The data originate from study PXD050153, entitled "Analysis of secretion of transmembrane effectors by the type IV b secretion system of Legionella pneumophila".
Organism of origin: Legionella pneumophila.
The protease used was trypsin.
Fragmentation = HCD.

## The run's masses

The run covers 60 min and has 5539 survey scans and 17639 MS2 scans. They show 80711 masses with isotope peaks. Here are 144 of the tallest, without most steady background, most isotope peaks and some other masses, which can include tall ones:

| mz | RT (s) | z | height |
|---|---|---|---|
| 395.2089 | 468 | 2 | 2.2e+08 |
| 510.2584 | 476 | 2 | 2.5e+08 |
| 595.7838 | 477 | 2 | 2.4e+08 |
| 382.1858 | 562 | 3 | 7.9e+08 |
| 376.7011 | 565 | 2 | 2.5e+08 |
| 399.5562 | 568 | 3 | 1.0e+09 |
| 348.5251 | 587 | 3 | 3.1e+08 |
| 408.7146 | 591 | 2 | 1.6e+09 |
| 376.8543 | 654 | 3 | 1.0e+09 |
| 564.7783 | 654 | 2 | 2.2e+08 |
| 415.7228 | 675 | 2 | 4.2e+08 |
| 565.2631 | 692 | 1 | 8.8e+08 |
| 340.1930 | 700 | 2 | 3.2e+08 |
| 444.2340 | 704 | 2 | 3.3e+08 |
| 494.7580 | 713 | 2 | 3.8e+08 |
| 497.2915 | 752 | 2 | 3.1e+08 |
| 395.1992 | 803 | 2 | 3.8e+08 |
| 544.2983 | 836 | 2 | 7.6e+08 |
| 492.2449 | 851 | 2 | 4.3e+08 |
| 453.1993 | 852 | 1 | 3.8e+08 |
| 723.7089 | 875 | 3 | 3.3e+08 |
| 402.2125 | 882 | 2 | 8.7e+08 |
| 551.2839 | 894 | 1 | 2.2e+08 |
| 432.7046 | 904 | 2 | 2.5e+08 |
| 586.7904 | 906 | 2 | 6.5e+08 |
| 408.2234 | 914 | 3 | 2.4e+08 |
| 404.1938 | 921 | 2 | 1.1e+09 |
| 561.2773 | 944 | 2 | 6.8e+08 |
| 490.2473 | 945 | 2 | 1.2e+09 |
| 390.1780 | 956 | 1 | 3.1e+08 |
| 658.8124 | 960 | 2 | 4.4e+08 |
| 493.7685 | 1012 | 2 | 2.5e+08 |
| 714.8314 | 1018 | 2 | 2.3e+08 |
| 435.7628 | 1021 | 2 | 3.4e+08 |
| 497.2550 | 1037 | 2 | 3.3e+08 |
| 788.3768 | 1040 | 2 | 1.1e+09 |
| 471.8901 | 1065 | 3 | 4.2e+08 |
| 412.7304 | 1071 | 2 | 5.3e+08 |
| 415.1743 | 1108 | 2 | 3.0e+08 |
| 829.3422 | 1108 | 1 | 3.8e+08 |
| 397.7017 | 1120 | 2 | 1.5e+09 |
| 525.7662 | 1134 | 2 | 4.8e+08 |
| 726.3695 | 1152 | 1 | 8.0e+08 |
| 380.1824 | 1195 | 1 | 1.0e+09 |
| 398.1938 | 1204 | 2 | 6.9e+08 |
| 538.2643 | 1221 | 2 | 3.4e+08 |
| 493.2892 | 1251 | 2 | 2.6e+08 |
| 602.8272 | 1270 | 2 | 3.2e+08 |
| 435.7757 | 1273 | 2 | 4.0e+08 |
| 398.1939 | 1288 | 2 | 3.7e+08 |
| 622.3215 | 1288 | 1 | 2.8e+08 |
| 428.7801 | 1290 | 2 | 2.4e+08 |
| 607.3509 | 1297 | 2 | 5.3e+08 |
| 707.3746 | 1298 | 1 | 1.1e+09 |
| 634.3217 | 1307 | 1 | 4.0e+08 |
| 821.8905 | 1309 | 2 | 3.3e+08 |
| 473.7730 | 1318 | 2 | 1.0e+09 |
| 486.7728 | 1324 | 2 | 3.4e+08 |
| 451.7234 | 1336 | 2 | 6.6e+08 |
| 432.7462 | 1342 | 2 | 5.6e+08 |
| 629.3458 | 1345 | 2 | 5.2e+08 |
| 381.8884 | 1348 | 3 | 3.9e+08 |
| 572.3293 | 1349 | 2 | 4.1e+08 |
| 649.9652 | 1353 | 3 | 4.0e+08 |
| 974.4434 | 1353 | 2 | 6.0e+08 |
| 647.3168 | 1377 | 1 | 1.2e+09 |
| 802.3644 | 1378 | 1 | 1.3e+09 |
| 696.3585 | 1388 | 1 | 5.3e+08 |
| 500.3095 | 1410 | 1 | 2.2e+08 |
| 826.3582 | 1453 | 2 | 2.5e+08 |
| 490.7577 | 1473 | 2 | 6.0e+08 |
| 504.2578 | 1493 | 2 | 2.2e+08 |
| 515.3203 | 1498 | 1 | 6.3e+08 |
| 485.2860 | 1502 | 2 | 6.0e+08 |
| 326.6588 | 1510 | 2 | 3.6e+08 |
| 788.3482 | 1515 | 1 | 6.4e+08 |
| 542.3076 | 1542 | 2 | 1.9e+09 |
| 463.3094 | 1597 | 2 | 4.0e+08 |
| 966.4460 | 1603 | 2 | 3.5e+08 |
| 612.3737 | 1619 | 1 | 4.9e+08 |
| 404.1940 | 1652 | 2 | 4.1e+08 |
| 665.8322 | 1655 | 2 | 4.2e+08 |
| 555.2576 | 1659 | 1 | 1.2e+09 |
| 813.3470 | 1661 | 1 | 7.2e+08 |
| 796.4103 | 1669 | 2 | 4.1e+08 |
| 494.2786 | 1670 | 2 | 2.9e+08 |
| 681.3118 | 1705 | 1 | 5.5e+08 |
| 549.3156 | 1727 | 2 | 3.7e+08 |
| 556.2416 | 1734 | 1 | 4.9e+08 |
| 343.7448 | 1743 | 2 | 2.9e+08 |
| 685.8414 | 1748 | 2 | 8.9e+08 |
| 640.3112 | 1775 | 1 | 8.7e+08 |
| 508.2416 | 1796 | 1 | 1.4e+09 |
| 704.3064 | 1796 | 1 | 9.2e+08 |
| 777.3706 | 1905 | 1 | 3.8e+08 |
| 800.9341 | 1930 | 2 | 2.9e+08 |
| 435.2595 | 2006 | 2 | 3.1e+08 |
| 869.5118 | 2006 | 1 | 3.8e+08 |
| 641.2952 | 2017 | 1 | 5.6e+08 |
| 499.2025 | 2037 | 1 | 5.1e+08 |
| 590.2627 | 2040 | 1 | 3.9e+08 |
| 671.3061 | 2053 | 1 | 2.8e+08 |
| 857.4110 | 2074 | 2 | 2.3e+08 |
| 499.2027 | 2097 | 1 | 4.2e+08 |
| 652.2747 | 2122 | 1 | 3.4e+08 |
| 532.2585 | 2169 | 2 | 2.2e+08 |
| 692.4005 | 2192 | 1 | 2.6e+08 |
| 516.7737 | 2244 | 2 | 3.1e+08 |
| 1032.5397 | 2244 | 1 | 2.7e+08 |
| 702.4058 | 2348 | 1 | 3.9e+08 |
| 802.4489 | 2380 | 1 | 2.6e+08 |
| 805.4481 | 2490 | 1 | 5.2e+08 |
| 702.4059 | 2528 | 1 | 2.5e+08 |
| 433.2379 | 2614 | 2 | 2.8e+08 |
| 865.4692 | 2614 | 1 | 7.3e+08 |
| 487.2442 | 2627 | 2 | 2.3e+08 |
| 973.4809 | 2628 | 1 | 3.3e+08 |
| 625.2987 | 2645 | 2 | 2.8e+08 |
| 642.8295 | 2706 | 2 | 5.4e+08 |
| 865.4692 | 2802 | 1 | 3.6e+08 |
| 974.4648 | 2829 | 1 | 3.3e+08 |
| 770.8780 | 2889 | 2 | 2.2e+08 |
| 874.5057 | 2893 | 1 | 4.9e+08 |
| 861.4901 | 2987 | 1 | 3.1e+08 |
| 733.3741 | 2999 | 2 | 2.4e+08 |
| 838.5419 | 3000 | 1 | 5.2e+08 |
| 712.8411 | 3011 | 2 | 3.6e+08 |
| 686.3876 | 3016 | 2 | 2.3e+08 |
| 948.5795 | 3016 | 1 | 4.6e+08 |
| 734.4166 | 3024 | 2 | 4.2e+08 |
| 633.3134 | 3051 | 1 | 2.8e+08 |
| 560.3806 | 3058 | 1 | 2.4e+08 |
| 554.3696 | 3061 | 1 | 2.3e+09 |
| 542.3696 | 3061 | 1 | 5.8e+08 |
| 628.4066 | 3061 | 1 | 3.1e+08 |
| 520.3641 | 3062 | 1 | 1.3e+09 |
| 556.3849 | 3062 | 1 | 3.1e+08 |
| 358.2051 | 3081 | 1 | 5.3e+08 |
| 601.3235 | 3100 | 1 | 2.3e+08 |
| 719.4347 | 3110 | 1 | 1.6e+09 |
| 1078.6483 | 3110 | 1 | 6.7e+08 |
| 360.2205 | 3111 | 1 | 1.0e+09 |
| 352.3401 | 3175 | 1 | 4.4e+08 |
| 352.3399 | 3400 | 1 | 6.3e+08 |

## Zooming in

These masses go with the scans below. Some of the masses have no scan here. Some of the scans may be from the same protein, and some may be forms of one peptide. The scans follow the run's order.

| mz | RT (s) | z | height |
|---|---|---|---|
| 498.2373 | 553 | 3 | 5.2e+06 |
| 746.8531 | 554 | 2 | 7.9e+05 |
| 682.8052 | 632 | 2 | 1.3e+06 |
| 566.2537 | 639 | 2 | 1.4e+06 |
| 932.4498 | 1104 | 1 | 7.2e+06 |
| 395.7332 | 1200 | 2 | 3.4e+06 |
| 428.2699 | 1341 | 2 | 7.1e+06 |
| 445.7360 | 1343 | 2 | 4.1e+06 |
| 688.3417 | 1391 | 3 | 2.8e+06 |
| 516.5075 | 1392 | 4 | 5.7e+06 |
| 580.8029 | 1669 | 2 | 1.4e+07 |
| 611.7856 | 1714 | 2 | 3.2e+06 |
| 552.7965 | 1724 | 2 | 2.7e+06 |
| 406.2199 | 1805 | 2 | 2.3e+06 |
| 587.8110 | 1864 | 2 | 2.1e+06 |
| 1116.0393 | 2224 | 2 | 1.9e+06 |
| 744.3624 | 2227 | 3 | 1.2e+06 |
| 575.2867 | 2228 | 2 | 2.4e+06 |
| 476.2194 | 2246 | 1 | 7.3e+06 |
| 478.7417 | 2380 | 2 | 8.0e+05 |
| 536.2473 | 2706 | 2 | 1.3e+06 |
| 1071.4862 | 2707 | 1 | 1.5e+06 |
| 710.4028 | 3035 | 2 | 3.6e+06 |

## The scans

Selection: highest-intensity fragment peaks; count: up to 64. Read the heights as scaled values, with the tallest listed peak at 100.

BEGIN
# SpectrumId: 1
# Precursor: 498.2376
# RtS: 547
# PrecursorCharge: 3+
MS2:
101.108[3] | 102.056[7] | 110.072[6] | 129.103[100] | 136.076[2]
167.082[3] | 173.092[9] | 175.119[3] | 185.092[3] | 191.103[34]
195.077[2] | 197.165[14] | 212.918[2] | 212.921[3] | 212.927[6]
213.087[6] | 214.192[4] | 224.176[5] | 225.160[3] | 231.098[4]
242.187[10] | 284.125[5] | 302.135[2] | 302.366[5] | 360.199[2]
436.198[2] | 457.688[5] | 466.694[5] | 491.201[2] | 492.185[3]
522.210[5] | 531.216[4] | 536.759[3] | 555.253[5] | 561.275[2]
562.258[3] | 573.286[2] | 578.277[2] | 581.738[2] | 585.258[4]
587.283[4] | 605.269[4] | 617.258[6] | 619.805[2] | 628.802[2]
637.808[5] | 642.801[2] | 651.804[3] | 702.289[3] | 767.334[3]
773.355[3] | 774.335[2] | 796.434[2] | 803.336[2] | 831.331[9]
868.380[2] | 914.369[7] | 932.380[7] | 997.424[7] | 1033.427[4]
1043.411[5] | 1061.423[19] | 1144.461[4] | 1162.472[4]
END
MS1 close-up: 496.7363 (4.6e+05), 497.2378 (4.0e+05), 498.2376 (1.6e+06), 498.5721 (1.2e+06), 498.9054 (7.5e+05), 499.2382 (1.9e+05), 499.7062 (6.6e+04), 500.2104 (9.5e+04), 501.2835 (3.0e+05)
Fragment matches:
a1 101.11
immonium E 102.06
y2-H2O 173.09
y2 191.10
a2 214.19
b2-H2O 224.18
b2-NH3 225.16
b2 242.19
y3-H2O 302.14
b9++ 536.76
int PARDD 555.25
b10-H2O++ 578.28
b10++ 587.28
y11-H2O++ 617.26
b11-H2O++ 642.80
b11++ 651.80
int PARDDM[+15.9949] 702.29
b7 796.43
Match: KIPARDDM[+15.9949]ETETA (confidence 90%)
Protein: Acyl-coenzyme A dehydrogenase (JBK99_01050, A0AAN5PXL8)

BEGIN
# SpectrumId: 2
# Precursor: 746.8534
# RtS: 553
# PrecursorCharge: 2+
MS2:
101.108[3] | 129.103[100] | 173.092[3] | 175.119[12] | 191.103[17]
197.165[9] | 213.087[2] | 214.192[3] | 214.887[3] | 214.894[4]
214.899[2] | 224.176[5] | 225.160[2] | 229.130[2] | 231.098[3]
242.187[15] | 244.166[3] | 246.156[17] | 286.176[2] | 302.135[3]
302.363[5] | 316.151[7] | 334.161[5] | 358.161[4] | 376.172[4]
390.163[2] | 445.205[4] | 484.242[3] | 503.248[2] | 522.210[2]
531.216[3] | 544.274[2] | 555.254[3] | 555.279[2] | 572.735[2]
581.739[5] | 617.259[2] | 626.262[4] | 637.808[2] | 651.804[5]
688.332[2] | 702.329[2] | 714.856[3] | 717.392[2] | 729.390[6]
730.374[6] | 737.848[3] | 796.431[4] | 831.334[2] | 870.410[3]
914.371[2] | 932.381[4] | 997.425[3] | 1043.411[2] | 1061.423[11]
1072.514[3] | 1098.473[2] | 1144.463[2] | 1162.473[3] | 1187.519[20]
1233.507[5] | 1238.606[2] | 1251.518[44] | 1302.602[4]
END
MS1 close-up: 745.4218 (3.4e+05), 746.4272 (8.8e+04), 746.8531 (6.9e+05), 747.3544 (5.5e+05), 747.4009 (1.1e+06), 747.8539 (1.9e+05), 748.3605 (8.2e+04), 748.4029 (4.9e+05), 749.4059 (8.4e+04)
The same neutral mass as scan 1, in a different charge state and at about the same time. Shared peaks include that scan's b2, b7, b11++ and y2.
Fragment matches:
a1 101.11
y2-H2O 173.09
y2 191.10
a2 214.19
b2-H2O 224.18
b2-NH3 225.16
b2 242.19
y3-H2O 302.14
int PARDD 555.25
y11-H2O++ 617.26
y11++ 626.26
b11++ 651.80
b12++ 702.33
prec-CH4SO++ 714.86
prec-H2O++ 737.85
b7 796.43
b9 1072.51
y11-CH4SO 1187.52
y11-H2O 1233.51
b11-CH4SO 1238.61
y11 1251.52
b11 1302.60
Match: KIPARDDM[+15.9949]ETETA (confidence 90%)
Protein: Acyl-coenzyme A dehydrogenase (JBK99_01050, A0AAN5PXL8)

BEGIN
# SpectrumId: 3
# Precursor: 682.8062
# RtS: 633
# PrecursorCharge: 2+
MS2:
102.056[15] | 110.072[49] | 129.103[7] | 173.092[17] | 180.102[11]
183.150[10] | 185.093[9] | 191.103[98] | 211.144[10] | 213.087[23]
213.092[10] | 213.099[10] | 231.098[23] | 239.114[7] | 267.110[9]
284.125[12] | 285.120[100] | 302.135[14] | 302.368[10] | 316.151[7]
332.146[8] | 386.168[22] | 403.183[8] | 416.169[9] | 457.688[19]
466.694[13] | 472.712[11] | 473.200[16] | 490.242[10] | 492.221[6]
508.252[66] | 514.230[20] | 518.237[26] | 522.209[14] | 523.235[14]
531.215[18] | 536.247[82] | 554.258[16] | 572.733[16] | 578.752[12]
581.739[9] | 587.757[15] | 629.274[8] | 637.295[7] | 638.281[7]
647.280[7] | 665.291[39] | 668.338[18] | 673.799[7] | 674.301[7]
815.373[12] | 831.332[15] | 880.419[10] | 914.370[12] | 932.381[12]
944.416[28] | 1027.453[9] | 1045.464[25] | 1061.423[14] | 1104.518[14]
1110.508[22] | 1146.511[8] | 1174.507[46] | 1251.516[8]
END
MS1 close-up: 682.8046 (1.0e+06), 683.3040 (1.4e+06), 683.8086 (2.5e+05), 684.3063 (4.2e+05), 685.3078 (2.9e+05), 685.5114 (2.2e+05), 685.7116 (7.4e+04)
Relative to scan 1, this peptide measures about 128.09 Da lighter. Shared peaks include that scan's y2. Shifted by that mass, divided by the ion's charge: that scan's b7 to 668.34 (b6 here), b9++ to 472.71 (b8++ here), b10++ to 523.24 (b9++ here), b11++ to 587.76 (b10++ here).
Fragment matches:
immonium E 102.06
y2-H2O 173.09
a2 183.15
y2 191.10
b2 211.14
y3-H2O 302.14
int TET 332.15
y4-H2O 403.18
b8++ 472.71
b9-H2O++ 514.23
b9++ 523.24
b10-H2O++ 578.75
b10++ 587.76
b11-H2O++ 629.27
b11++ 638.28
b6 668.34
prec-H2O++ 673.80
prec-H2O++ iso1 674.30
b7 815.37
b8-CH4SO 880.42
b8 944.42
b9-H2O 1027.45
b9 1045.46
b10-CH4SO 1110.51
a10 1146.51
b10 1174.51
y11 1251.52
Match: IPARDDM[+15.9949]ETETA (confidence 99%)
Protein: Acyl-coenzyme A dehydrogenase (JBK99_01050, A0AAN5PXL8)

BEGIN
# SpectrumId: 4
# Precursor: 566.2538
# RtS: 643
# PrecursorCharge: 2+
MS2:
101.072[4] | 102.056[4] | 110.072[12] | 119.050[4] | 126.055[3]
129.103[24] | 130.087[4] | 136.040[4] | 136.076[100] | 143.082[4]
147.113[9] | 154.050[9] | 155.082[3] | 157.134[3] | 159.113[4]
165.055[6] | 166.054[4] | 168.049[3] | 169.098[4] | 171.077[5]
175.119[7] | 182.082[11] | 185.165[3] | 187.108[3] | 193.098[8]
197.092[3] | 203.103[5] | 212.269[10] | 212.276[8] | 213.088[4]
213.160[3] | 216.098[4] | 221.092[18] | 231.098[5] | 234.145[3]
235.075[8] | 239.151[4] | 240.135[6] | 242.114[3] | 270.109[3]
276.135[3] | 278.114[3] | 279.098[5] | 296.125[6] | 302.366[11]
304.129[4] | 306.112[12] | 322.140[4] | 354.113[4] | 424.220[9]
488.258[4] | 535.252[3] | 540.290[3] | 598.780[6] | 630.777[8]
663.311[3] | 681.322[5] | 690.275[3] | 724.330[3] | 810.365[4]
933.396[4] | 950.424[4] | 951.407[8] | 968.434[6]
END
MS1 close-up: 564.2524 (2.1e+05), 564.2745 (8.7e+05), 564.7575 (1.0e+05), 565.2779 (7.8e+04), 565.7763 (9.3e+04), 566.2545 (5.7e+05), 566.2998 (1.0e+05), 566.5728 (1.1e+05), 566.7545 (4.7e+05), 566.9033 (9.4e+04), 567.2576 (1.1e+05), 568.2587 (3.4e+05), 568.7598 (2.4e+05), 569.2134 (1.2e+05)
Fragment matches:
immonium Q 101.07
immonium E 102.06
immonium Y 136.08
y1 182.08
a2 193.10
int TE-CO 203.10
int TE-H2O 213.09
b2 221.09
int TE 231.10
y2-H2O 278.11
y2-NH3 279.10
y2 296.13
b3-H2O 304.13
b3 322.14
y3 424.22
y4-NH3 535.25
y5-H2O 663.31
y5 681.32
b6-H2O 690.28
y6 810.37
b8-NH3 933.40
b8 950.42
y8-NH3 951.41
y8 968.43
Match: YGTEEQKNY (confidence 99%)
Protein: Acyl-coenzyme A dehydrogenase (JBK99_01050, A0AAN5PXL8)

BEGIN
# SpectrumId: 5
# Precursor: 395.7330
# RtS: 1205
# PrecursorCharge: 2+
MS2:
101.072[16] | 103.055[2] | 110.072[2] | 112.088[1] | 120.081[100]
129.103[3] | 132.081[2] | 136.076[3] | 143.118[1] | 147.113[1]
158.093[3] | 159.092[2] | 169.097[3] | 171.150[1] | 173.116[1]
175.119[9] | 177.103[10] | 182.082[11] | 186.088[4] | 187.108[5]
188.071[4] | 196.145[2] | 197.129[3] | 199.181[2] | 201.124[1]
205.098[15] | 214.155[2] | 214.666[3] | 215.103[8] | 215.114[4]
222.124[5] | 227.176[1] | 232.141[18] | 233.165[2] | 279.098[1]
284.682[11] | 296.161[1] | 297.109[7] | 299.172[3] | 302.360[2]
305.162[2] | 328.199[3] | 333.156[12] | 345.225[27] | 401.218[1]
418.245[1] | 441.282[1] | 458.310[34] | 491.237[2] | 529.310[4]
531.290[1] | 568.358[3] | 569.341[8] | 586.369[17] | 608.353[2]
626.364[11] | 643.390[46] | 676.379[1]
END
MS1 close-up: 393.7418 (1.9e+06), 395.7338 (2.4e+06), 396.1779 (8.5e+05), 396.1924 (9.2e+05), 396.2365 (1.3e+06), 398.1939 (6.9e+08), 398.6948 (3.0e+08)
Fragment matches:
immonium Q 101.07
immonium R-NH3 112.09
immonium F 120.08
y1-NH3 158.09
y1 175.12
a2 177.10
int GQ 186.09
int II-CO 199.18
b2 205.10
y2-NH3 215.11
int II 227.18
y2 232.14
int GQI 299.17
a3 305.16
y3-NH3 328.20
b3 333.16
y3 345.23
y4-NH3 441.28
y4 458.31
y5-NH3 569.34
y5 586.37
y6-NH3 626.36
y6 643.39
Match: FGQIIGR (confidence 99%)
Protein: Monovalent cation-H antiporter-2, CPA2 family (kefC_2, A0A378K8S9)

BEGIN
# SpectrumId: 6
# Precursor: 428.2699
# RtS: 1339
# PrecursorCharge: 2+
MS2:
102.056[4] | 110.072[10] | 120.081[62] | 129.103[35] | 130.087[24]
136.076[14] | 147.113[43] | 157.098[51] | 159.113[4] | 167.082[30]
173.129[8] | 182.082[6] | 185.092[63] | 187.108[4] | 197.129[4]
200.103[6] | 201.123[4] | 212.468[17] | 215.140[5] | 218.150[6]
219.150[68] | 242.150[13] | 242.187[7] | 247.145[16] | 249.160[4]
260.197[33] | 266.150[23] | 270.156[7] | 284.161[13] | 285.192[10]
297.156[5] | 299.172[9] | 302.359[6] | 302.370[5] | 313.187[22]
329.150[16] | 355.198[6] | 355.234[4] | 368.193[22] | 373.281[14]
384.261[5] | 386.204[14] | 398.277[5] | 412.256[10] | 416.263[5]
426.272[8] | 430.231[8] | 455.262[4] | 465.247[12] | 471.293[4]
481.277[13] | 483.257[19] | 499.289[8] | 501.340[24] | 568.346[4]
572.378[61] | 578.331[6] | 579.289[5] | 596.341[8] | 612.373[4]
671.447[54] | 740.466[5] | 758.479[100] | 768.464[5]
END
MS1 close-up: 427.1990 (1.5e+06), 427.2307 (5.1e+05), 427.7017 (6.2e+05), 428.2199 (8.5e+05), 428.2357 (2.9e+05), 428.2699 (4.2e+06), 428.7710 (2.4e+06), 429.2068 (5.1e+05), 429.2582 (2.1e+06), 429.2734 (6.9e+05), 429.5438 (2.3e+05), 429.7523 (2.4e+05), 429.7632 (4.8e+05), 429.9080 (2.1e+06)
Fragment matches:
y1-H2O 129.10
y1-NH3 130.09
y1 147.11
a2 157.10
int SV-CO 159.11
b2-H2O 167.08
b2 185.09
int SV 187.11
int AGA 200.10
int GAI 242.15
y2-H2O 242.19
y2 260.20
b3-H2O 266.15
b3 284.16
int VAGA 299.17
int AGAI 313.19
b4 355.20
int GAIL 355.23
y3 373.28
a6 455.26
b6-H2O 465.25
b6 483.26
y5 501.34
a7 568.35
y6 572.38
b7-H2O 578.33
b7 596.34
y7 671.45
y8-H2O 740.47
y8 758.48
Match: PSVAGAILK (confidence 99%)
Protein: Acyl-coenzyme A dehydrogenase (JBK99_01050, A0AAN5PXL8)

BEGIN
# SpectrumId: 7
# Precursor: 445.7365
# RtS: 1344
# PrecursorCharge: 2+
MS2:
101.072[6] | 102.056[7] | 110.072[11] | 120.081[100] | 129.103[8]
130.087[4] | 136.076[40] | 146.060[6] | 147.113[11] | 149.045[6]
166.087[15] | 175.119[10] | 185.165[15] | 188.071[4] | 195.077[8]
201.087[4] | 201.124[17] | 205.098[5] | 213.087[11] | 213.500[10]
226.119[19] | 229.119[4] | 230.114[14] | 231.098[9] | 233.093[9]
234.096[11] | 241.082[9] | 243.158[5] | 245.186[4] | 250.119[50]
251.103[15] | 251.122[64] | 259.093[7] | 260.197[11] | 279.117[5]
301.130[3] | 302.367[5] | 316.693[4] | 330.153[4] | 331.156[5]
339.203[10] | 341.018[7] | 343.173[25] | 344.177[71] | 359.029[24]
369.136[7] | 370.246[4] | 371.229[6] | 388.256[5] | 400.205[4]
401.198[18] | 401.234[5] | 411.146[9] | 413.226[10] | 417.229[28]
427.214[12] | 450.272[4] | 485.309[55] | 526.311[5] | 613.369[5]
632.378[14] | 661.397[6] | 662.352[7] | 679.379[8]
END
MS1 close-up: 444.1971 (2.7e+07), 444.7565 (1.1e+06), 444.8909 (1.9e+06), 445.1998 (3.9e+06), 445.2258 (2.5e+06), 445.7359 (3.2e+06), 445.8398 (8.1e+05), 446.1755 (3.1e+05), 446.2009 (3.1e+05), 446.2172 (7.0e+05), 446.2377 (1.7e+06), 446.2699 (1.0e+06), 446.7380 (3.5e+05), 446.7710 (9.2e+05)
Fragment matches:
immonium Q 101.07
a1 102.06
immonium F 120.08
y1-H2O 129.10
y1-NH3 130.09
y1 147.11
a2 231.10
b2-H2O 241.08
y4++ 243.16
b2 259.09
y2 260.20
y5++ 316.69
int PQL 339.20
y3-H2O 370.25
y3-NH3 371.23
y3 388.26
y4 485.31
y5 632.38
Match: EEFPQLK (confidence 95%)
Protein: Monovalent cation-H antiporter-2, CPA2 family (kefC_2, A0A378K8S9)

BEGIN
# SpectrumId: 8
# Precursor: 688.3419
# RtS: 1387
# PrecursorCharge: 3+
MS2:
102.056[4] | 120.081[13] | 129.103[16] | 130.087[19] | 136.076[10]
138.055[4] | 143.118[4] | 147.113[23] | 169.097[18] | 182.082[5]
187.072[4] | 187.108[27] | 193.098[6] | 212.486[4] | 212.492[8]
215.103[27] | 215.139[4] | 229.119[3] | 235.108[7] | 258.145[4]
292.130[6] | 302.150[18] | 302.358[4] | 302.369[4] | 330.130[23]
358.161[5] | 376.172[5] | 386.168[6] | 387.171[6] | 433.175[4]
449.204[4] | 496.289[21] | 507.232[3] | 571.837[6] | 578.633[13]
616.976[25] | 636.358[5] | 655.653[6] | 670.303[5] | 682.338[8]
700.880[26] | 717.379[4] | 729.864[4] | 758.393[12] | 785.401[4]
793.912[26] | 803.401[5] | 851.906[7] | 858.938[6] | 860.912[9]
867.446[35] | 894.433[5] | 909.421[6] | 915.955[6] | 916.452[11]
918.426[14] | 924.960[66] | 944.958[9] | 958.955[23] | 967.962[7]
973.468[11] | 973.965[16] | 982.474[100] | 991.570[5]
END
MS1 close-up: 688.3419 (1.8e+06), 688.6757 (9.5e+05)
Fragment matches:
immonium E 102.06
immonium F 120.08
y1-H2O 129.10
y1-NH3 130.09
y1 147.11
int AD 187.07
a2 187.11
b2 215.10
y2-H2O 258.15
y6-NH3++ 302.15
b3 330.13
y10++ 571.84
y15+++ 578.63
y16+++ 616.98
y11++ 636.36
prec-H2O+++ 682.34
y12++ 700.88
y7 717.38
y13++ 758.39
y14-NH3++ 785.40
y14++ 793.91
y15-NH3++ 858.94
y15++ 867.45
b16++ 894.43
y16-H2O++ 915.96
y16-NH3++ 916.45
y16++ 924.96
b17++ 958.96
y17-H2O++ 973.47
y17-NH3++ 973.97
y17++ 982.47
Match: VDDFADEELRRPSSLGEK (confidence 99%)
Protein: Acyl-coenzyme A dehydrogenase (JBK99_01050, A0AAN5PXL8)

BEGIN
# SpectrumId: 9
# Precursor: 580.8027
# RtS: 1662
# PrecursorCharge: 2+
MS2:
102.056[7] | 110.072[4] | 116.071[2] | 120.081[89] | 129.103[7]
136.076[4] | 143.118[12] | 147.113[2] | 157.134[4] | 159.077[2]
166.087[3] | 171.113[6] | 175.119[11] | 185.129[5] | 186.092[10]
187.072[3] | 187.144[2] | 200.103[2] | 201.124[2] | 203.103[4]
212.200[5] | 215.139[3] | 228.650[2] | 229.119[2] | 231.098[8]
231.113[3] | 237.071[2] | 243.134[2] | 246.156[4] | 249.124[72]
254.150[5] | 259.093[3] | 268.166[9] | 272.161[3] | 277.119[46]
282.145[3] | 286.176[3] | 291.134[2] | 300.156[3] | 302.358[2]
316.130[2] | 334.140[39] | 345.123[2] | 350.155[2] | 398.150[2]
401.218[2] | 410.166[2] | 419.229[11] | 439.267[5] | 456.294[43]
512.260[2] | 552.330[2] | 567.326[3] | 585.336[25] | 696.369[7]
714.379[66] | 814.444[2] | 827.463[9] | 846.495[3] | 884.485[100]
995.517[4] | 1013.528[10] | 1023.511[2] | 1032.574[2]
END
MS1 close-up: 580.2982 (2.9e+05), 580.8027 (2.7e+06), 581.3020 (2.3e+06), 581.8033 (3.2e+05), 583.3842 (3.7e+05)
Fragment matches:
immonium E 102.06
immonium F 120.08
int GI-CO 143.12
int LA-CO 157.13
int EG-CO 159.08
int GI 171.11
y1 175.12
int LA 185.13
int EG 187.07
int IE-CO 215.14
int EE-CO 231.10
int IE 243.13
y2 246.16
a2 249.12
int EE 259.09
b2 277.12
int EGI-H2O 282.15
int EGI 300.16
b3-H2O 316.13
b3 334.14
y4-NH3 439.27
y4 456.29
y5-H2O 567.33
y5 585.34
y6-H2O 696.37
y6 714.38
y7 827.46
y8 884.49
y9-H2O 995.52
y9 1013.53
Match: FEGIEEPLAR (confidence 99%)
Protein: Acyl-coenzyme A dehydrogenase (JBK99_01050, A0AAN5PXL8)

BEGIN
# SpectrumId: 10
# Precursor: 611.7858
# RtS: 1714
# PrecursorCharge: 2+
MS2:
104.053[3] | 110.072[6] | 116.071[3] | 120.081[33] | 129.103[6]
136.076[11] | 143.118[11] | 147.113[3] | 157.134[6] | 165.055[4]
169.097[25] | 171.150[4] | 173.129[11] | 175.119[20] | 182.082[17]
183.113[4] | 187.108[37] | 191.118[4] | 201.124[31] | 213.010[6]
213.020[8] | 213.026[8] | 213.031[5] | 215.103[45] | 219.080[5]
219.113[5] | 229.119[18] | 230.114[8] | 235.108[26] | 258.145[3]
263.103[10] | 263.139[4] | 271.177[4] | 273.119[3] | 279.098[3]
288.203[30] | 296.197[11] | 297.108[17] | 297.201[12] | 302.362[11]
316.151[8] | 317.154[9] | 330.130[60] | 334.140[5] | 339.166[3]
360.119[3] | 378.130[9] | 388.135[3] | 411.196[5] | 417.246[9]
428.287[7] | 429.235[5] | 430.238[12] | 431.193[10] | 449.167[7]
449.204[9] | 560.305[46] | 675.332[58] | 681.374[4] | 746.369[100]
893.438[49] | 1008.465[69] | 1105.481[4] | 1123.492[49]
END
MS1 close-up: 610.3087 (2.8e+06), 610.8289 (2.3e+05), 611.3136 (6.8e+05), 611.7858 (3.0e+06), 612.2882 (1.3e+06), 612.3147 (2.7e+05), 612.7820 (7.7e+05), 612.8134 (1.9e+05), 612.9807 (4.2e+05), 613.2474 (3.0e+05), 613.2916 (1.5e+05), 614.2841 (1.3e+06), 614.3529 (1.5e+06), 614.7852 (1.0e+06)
Fragment matches: nothing assigned
Match: no reliable match

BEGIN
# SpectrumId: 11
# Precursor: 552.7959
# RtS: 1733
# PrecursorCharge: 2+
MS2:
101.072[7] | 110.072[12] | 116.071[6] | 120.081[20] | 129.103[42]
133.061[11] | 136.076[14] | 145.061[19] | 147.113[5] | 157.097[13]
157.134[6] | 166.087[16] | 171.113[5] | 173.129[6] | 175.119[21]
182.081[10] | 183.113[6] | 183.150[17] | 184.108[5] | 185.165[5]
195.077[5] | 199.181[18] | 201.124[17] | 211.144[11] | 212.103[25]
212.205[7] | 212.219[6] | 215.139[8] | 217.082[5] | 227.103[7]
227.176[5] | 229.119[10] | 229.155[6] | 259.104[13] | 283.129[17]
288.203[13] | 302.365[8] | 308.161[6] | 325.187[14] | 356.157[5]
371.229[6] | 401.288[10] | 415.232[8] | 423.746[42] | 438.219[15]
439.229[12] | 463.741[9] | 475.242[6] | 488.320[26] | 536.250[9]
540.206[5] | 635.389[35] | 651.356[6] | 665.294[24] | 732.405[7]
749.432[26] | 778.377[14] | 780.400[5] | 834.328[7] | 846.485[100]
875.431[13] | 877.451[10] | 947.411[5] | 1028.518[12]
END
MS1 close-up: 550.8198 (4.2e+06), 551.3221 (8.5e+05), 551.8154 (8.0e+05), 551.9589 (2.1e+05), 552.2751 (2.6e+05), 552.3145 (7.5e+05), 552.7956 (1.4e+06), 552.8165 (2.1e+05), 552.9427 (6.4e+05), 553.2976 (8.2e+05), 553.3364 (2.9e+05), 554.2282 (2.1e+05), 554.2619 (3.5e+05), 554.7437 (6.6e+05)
Fragment matches:
immonium F 120.08
b2 145.06
int SL-CO 173.13
y1 175.12
int SL-H2O 183.11
int NP-CO 184.11
int LL-CO 199.18
int SL 201.12
int NP 212.10
int LL 227.18
b3 259.10
y2 288.20
b4 356.16
y3 401.29
y7-NH3++ 415.23
y7++ 423.75
y4 488.32
y5 635.39
y6-NH3 732.41
y6 749.43
y7 846.49
Match: SGNPNFSLLR (confidence 99%)
Protein: Acyl-coenzyme A dehydrogenase (JBK99_01050, A0AAN5PXL8)

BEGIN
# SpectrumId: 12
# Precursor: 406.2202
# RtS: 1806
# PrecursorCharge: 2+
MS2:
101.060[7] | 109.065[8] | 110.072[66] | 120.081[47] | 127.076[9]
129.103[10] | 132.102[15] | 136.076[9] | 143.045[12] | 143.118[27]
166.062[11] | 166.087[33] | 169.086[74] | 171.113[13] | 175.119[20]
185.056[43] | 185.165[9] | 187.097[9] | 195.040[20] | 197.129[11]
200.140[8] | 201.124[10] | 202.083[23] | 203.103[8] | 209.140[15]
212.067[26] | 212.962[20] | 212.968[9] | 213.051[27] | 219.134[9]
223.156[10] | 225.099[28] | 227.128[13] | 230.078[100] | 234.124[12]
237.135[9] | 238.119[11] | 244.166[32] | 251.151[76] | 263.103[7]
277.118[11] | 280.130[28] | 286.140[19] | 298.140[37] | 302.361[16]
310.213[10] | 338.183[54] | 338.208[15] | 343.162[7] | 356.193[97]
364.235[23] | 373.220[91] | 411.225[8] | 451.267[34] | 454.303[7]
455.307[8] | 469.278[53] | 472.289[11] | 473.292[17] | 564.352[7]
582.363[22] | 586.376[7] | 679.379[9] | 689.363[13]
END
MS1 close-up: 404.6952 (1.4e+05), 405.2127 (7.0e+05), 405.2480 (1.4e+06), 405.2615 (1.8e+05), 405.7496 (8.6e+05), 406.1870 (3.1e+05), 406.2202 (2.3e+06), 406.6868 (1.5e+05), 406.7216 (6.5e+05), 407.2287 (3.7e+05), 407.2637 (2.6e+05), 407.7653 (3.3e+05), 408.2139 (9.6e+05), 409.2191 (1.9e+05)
Fragment matches:
immonium H 110.07
y1 132.10
y2-H2O 201.12
a2 202.08
b2-H2O 212.07
b2-NH3 213.05
y2 219.13
b2 230.08
y3-H2O 338.18
b3 343.16
y3 356.19
int ILH 364.24
y4-H2O 451.27
y4 469.28
y5-H2O 564.35
y5 582.36
y6-NH3 679.38
Match: DNILHSL (confidence 98%)
Protein: Acyl-coenzyme A dehydrogenase (JBK99_01050, A0AAN5PXL8)

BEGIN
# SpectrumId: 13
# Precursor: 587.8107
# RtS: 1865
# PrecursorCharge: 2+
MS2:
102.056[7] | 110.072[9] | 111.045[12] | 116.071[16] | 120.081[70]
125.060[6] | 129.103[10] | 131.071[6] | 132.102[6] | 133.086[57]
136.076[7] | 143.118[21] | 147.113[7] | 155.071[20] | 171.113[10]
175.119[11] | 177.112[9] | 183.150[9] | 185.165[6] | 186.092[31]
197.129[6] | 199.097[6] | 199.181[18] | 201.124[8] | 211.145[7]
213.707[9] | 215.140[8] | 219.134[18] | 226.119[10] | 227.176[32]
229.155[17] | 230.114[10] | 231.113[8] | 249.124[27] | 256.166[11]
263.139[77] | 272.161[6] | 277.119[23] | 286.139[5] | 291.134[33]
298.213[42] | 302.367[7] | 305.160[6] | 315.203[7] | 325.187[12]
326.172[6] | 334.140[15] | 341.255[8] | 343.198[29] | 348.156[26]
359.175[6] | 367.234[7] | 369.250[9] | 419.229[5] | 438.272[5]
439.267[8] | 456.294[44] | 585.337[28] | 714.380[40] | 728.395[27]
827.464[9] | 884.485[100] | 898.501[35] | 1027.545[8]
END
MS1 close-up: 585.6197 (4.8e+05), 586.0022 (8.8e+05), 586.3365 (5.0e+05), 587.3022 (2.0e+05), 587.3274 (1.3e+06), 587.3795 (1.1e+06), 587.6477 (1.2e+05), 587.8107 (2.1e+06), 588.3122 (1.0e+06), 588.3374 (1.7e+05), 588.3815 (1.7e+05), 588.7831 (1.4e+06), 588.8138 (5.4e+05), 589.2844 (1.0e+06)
Against scan 9, the neutral mass is about 14.02 Da heavier. Recurring here: scan 9's y1, y4, y5, y6, y7 and y8. Moved by the same mass: scan 9's b2 to 291.13, b3 to 348.16, y9 to 1027.55.
Fragment matches:
immonium E 102.06
immonium F 120.08
y1 175.12
a2 263.14
b2 291.13
b3 348.16
y4-NH3 439.27
y4 456.29
y5 585.34
y6 714.38
y7 827.46
y8 884.49
y9 1027.55
Match: FE[+14.0157]GIEEPLAR (confidence 90%)
Protein: Acyl-coenzyme A dehydrogenase (JBK99_01050, A0AAN5PXL8)

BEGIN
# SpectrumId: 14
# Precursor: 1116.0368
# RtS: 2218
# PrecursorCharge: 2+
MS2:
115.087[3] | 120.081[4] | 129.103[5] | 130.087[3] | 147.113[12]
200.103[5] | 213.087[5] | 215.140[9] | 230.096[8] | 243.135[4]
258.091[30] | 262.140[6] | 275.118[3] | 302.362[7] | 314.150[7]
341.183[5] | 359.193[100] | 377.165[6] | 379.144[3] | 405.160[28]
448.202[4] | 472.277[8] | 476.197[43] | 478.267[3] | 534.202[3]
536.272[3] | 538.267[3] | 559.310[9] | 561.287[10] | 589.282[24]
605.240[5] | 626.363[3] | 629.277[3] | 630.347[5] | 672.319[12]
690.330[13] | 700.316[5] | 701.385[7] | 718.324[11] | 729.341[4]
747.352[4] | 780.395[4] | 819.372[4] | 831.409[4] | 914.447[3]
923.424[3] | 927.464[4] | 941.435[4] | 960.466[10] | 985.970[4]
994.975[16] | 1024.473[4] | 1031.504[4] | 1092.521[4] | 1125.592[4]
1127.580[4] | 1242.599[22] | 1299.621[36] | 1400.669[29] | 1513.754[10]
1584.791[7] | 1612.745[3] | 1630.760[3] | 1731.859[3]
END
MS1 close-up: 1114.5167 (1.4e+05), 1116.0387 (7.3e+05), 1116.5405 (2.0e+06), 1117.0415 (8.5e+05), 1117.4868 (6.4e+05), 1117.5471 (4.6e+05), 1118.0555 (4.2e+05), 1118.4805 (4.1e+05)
Fragment matches:
immonium F 120.08
y1-H2O 129.10
y1-NH3 130.09
y1 147.11
int PD 213.09
a2 215.14
int PC[+57.0215]-CO 230.10
b2 243.14
int PC[+57.0215] 258.09
y2 262.14
y3-H2O 341.18
y3 359.19
int C[+57.0215]FA 379.14
int PC[+57.0215]F 405.16
y4 472.28
int PC[+57.0215]FA 476.20
y5 559.31
int PC[+57.0215]FAL 589.28
b5-H2O 629.28
y6 630.35
a6 690.33
b6-H2O 700.32
y7 701.39
b6 718.32
b7 831.41
b8-H2O 914.45
y10 960.47
y20-H2O++ 985.97
y20++ 994.98
y11 1031.50
y13 1242.60
y14 1299.62
y15 1400.67
y16 1513.75
y17 1584.79
y18 1731.86
Match: EIPC[+57.0215]FALTGPNAGSDAASIPDK (confidence 99%)
Protein: Acyl-coenzyme A dehydrogenase (JBK99_01050, A0AAN5PXL8)

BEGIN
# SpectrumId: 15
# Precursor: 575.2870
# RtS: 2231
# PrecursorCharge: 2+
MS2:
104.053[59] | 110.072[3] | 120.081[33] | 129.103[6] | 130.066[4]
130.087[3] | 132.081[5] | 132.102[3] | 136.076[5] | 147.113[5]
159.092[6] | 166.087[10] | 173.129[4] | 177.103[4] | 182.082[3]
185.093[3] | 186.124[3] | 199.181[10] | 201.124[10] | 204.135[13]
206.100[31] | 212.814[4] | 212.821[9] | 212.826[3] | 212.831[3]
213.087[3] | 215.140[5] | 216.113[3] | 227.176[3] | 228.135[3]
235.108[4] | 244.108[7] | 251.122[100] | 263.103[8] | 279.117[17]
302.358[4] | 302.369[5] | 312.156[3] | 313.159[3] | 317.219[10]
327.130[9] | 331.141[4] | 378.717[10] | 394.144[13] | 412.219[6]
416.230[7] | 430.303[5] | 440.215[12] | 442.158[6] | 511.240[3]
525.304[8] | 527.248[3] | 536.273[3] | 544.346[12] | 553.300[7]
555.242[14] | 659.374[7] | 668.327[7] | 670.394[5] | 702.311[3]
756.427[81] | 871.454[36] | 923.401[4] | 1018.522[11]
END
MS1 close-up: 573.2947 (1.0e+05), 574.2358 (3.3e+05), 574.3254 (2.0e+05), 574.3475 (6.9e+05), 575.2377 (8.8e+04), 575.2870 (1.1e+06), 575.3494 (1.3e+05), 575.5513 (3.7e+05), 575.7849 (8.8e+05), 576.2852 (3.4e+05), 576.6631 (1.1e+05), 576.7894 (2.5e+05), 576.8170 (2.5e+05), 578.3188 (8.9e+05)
Fragment matches:
immonium M 104.05
immonium F 120.08
y1-H2O 129.10
y1-NH3 130.09
y1 147.11
int DP-CO 185.09
y2-H2O 186.12
int LL-CO 199.18
y2 204.14
int DP 213.09
int LL 227.18
int NL 228.14
int FD-CO 235.11
a2 251.12
int FD 263.10
b2 279.12
y3 317.22
int PDN 327.13
y7++ 378.72
b3 394.14
y4 430.30
int PDNL 440.22
int DPDN 442.16
y5 544.35
int PDNLL 553.30
y6 659.37
y7 756.43
y8 871.45
y9 1018.52
Match: MFDPDNLLGK (confidence 99%)
Protein: Acyl-coenzyme A dehydrogenase (JBK99_01050, A0AAN5PXL8)

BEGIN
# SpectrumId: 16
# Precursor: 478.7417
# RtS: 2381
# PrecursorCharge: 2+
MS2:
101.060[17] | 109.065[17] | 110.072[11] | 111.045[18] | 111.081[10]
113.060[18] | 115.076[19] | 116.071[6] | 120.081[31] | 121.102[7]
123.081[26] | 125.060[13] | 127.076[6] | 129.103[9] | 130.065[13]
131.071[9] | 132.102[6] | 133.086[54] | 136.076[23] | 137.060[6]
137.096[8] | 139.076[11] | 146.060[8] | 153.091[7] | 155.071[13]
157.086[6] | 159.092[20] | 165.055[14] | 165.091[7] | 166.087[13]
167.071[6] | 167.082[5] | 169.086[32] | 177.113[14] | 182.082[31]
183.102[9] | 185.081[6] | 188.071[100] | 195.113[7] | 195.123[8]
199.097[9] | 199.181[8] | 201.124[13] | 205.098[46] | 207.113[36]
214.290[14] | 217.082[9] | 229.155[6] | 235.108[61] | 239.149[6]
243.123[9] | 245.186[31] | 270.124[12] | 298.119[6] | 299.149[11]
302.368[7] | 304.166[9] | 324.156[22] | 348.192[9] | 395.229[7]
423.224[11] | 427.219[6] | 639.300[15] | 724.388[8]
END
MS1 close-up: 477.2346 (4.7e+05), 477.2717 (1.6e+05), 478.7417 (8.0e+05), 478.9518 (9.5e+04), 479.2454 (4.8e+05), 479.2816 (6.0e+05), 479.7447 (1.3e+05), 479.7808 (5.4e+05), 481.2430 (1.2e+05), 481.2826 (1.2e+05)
Fragment matches:
immonium W 159.09
y1 205.10
b2 217.08
y2 304.17
b4 427.22
Match: TDLPPEVW (confidence 65%)
Protein: Acyl-coenzyme A dehydrogenase (JBK99_01050, A0AAN5PXL8), if the peptide is right

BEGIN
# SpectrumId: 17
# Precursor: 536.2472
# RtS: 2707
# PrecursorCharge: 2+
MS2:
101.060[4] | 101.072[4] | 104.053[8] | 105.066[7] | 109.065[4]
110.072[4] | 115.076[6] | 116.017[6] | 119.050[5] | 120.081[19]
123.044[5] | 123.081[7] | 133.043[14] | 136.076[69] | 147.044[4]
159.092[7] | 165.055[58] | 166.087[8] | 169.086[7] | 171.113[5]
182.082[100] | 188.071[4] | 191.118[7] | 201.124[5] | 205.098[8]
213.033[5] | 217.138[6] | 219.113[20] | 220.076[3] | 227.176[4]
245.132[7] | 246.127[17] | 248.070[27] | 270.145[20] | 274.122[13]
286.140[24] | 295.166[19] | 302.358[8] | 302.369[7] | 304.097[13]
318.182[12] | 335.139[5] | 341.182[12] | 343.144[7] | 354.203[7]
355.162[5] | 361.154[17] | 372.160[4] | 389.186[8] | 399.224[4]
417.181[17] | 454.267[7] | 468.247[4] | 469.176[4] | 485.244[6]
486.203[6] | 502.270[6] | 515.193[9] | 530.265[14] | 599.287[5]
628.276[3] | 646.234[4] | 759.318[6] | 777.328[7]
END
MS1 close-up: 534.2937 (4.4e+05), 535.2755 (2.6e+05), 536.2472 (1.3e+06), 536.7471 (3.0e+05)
Fragment matches:
immonium M 104.05
immonium C(cam) 133.04
immonium Y 136.08
b2 171.11
y1 182.08
b3 286.14
y2 295.17
int GDM 304.10
int LSC[+57.0215]-H2O 343.14
int LSC[+57.0215] 361.15
a4 389.19
b4 417.18
a5 502.27
b5 530.27
b6-H2O 599.29
b7-H2O 759.32
b7 777.33
Match: LGDMLSC[+57.0215]LY (confidence 99%)
Protein: Acyl-coenzyme A dehydrogenase (JBK99_01050, A0AAN5PXL8)

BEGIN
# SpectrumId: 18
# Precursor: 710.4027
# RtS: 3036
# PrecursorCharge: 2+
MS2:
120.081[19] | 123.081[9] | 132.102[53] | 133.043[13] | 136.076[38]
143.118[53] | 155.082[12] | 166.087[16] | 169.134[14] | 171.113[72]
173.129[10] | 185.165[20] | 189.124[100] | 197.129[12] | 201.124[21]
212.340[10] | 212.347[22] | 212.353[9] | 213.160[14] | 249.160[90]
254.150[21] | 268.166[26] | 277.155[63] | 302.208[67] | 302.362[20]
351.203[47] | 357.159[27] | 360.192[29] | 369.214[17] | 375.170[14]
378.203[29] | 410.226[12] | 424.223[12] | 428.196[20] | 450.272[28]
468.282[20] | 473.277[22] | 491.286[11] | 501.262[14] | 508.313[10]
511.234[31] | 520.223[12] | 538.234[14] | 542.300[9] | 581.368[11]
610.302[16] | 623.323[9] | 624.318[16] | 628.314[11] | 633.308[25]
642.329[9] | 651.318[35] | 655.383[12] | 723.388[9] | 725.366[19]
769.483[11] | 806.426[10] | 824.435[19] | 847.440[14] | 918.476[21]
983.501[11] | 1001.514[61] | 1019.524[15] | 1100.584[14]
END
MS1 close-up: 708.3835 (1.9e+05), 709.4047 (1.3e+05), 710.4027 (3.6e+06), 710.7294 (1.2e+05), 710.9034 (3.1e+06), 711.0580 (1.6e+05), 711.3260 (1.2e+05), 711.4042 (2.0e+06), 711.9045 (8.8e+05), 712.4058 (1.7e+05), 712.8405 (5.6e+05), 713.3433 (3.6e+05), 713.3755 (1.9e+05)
Fragment matches:
y1 132.10
immonium C(cam) 133.04
immonium Y 136.08
int PV-CO 169.13
y2-H2O 171.11
int TV-CO 173.13
int VI-CO 185.17
y2 189.12
int PV 197.13
int TV 201.12
int VI 213.16
a2 249.16
int PVA 268.17
b2 277.16
y3 302.21
int C[+57.0215]PV 357.16
b3-H2O 360.19
int PVAT 369.21
int TLC[+57.0215] 375.17
b3 378.20
int C[+57.0215]PVA 428.20
int PVATV 468.28
b4-H2O 473.28
b4 491.29
int PVATVI 581.37
a5 623.32
b5-H2O 633.31
b5 651.32
y8 769.48
b7 847.44
b8 918.48
b9-H2O 1001.51
b9 1019.52
b10-H2O 1100.58
Match: YITLC[+57.0215]PVATVIGL (confidence 99%)
Protein: Acyl-coenzyme A dehydrogenase (JBK99_01050, A0AAN5PXL8)

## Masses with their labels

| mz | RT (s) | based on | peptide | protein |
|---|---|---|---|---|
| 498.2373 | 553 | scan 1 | KIPARDDM[+15.9949]ETETA | Acyl-coenzyme A dehydrogenase (A0AAN5PXL8) |
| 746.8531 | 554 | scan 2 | KIPARDDM[+15.9949]ETETA | Acyl-coenzyme A dehydrogenase (A0AAN5PXL8) |
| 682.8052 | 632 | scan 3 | IPARDDM[+15.9949]ETETA | Acyl-coenzyme A dehydrogenase (A0AAN5PXL8) |
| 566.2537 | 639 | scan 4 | YGTEEQKNY | Acyl-coenzyme A dehydrogenase (A0AAN5PXL8) |
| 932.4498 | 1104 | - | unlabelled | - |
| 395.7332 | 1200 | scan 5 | FGQIIGR | Monovalent cation-H antiporter-2, CPA2 family (A0A378K8S9) |
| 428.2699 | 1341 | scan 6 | PSVAGAILK | Acyl-coenzyme A dehydrogenase (A0AAN5PXL8) |
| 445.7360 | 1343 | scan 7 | EEFPQLK | Monovalent cation-H antiporter-2, CPA2 family (A0A378K8S9) |
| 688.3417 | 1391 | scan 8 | VDDFADEELRRPSSLGEK | Acyl-coenzyme A dehydrogenase (A0AAN5PXL8) |
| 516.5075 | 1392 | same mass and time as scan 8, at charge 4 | VDDFADEELRRPSSLGEK | Acyl-coenzyme A dehydrogenase (A0AAN5PXL8) |
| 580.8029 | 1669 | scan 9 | FEGIEEPLAR | Acyl-coenzyme A dehydrogenase (A0AAN5PXL8) |
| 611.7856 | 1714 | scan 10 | unlabelled | - |
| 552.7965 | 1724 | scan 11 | SGNPNFSLLR | Acyl-coenzyme A dehydrogenase (A0AAN5PXL8) |
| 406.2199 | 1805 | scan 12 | DNILHSL | Acyl-coenzyme A dehydrogenase (A0AAN5PXL8) |
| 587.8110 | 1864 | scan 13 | FE[+14.0157]GIEEPLAR | Acyl-coenzyme A dehydrogenase (A0AAN5PXL8) |
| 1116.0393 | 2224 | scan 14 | EIPC[+57.0215]FALTGPNAGSDAASIPDK | Acyl-coenzyme A dehydrogenase (A0AAN5PXL8) |
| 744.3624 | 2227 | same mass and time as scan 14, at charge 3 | EIPC[+57.0215]FALTGPNAGSDAASIPDK | Acyl-coenzyme A dehydrogenase (A0AAN5PXL8) |
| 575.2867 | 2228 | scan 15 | MFDPDNLLGK | Acyl-coenzyme A dehydrogenase (A0AAN5PXL8) |
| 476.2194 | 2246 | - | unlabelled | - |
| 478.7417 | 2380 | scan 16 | TDLPPEVW (uncertain) | Acyl-coenzyme A dehydrogenase (A0AAN5PXL8), if the peptide is right |
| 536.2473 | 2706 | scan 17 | LGDMLSC[+57.0215]LY | Acyl-coenzyme A dehydrogenase (A0AAN5PXL8) |
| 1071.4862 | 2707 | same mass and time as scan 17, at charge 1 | LGDMLSC[+57.0215]LY | Acyl-coenzyme A dehydrogenase (A0AAN5PXL8) |
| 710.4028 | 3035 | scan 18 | YITLC[+57.0215]PVATVIGL | Acyl-coenzyme A dehydrogenase (A0AAN5PXL8) |

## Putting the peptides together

- Scans 1, 2, 3, 4, 6, 8, 9, 11, 12, 13, 14, 15, 17 and 18: 12 peptides of Acyl-coenzyme A dehydrogenase (JBK99_01050, A0AAN5PXL8). These scans cover residues 108-117, 220-228, 238-259, 283-295, 299-308, 414-423, 448-456, 614-622, 751-757, 793-810 and 816-828 of its 828 residues. Scan 16 may belong here too.
- Scans 5 and 7: 2 peptides of Monovalent cation-H antiporter-2, CPA2 family (kefC_2, A0A378K8S9). These scans cover residues 423-429 and 499-505 of its 601 residues.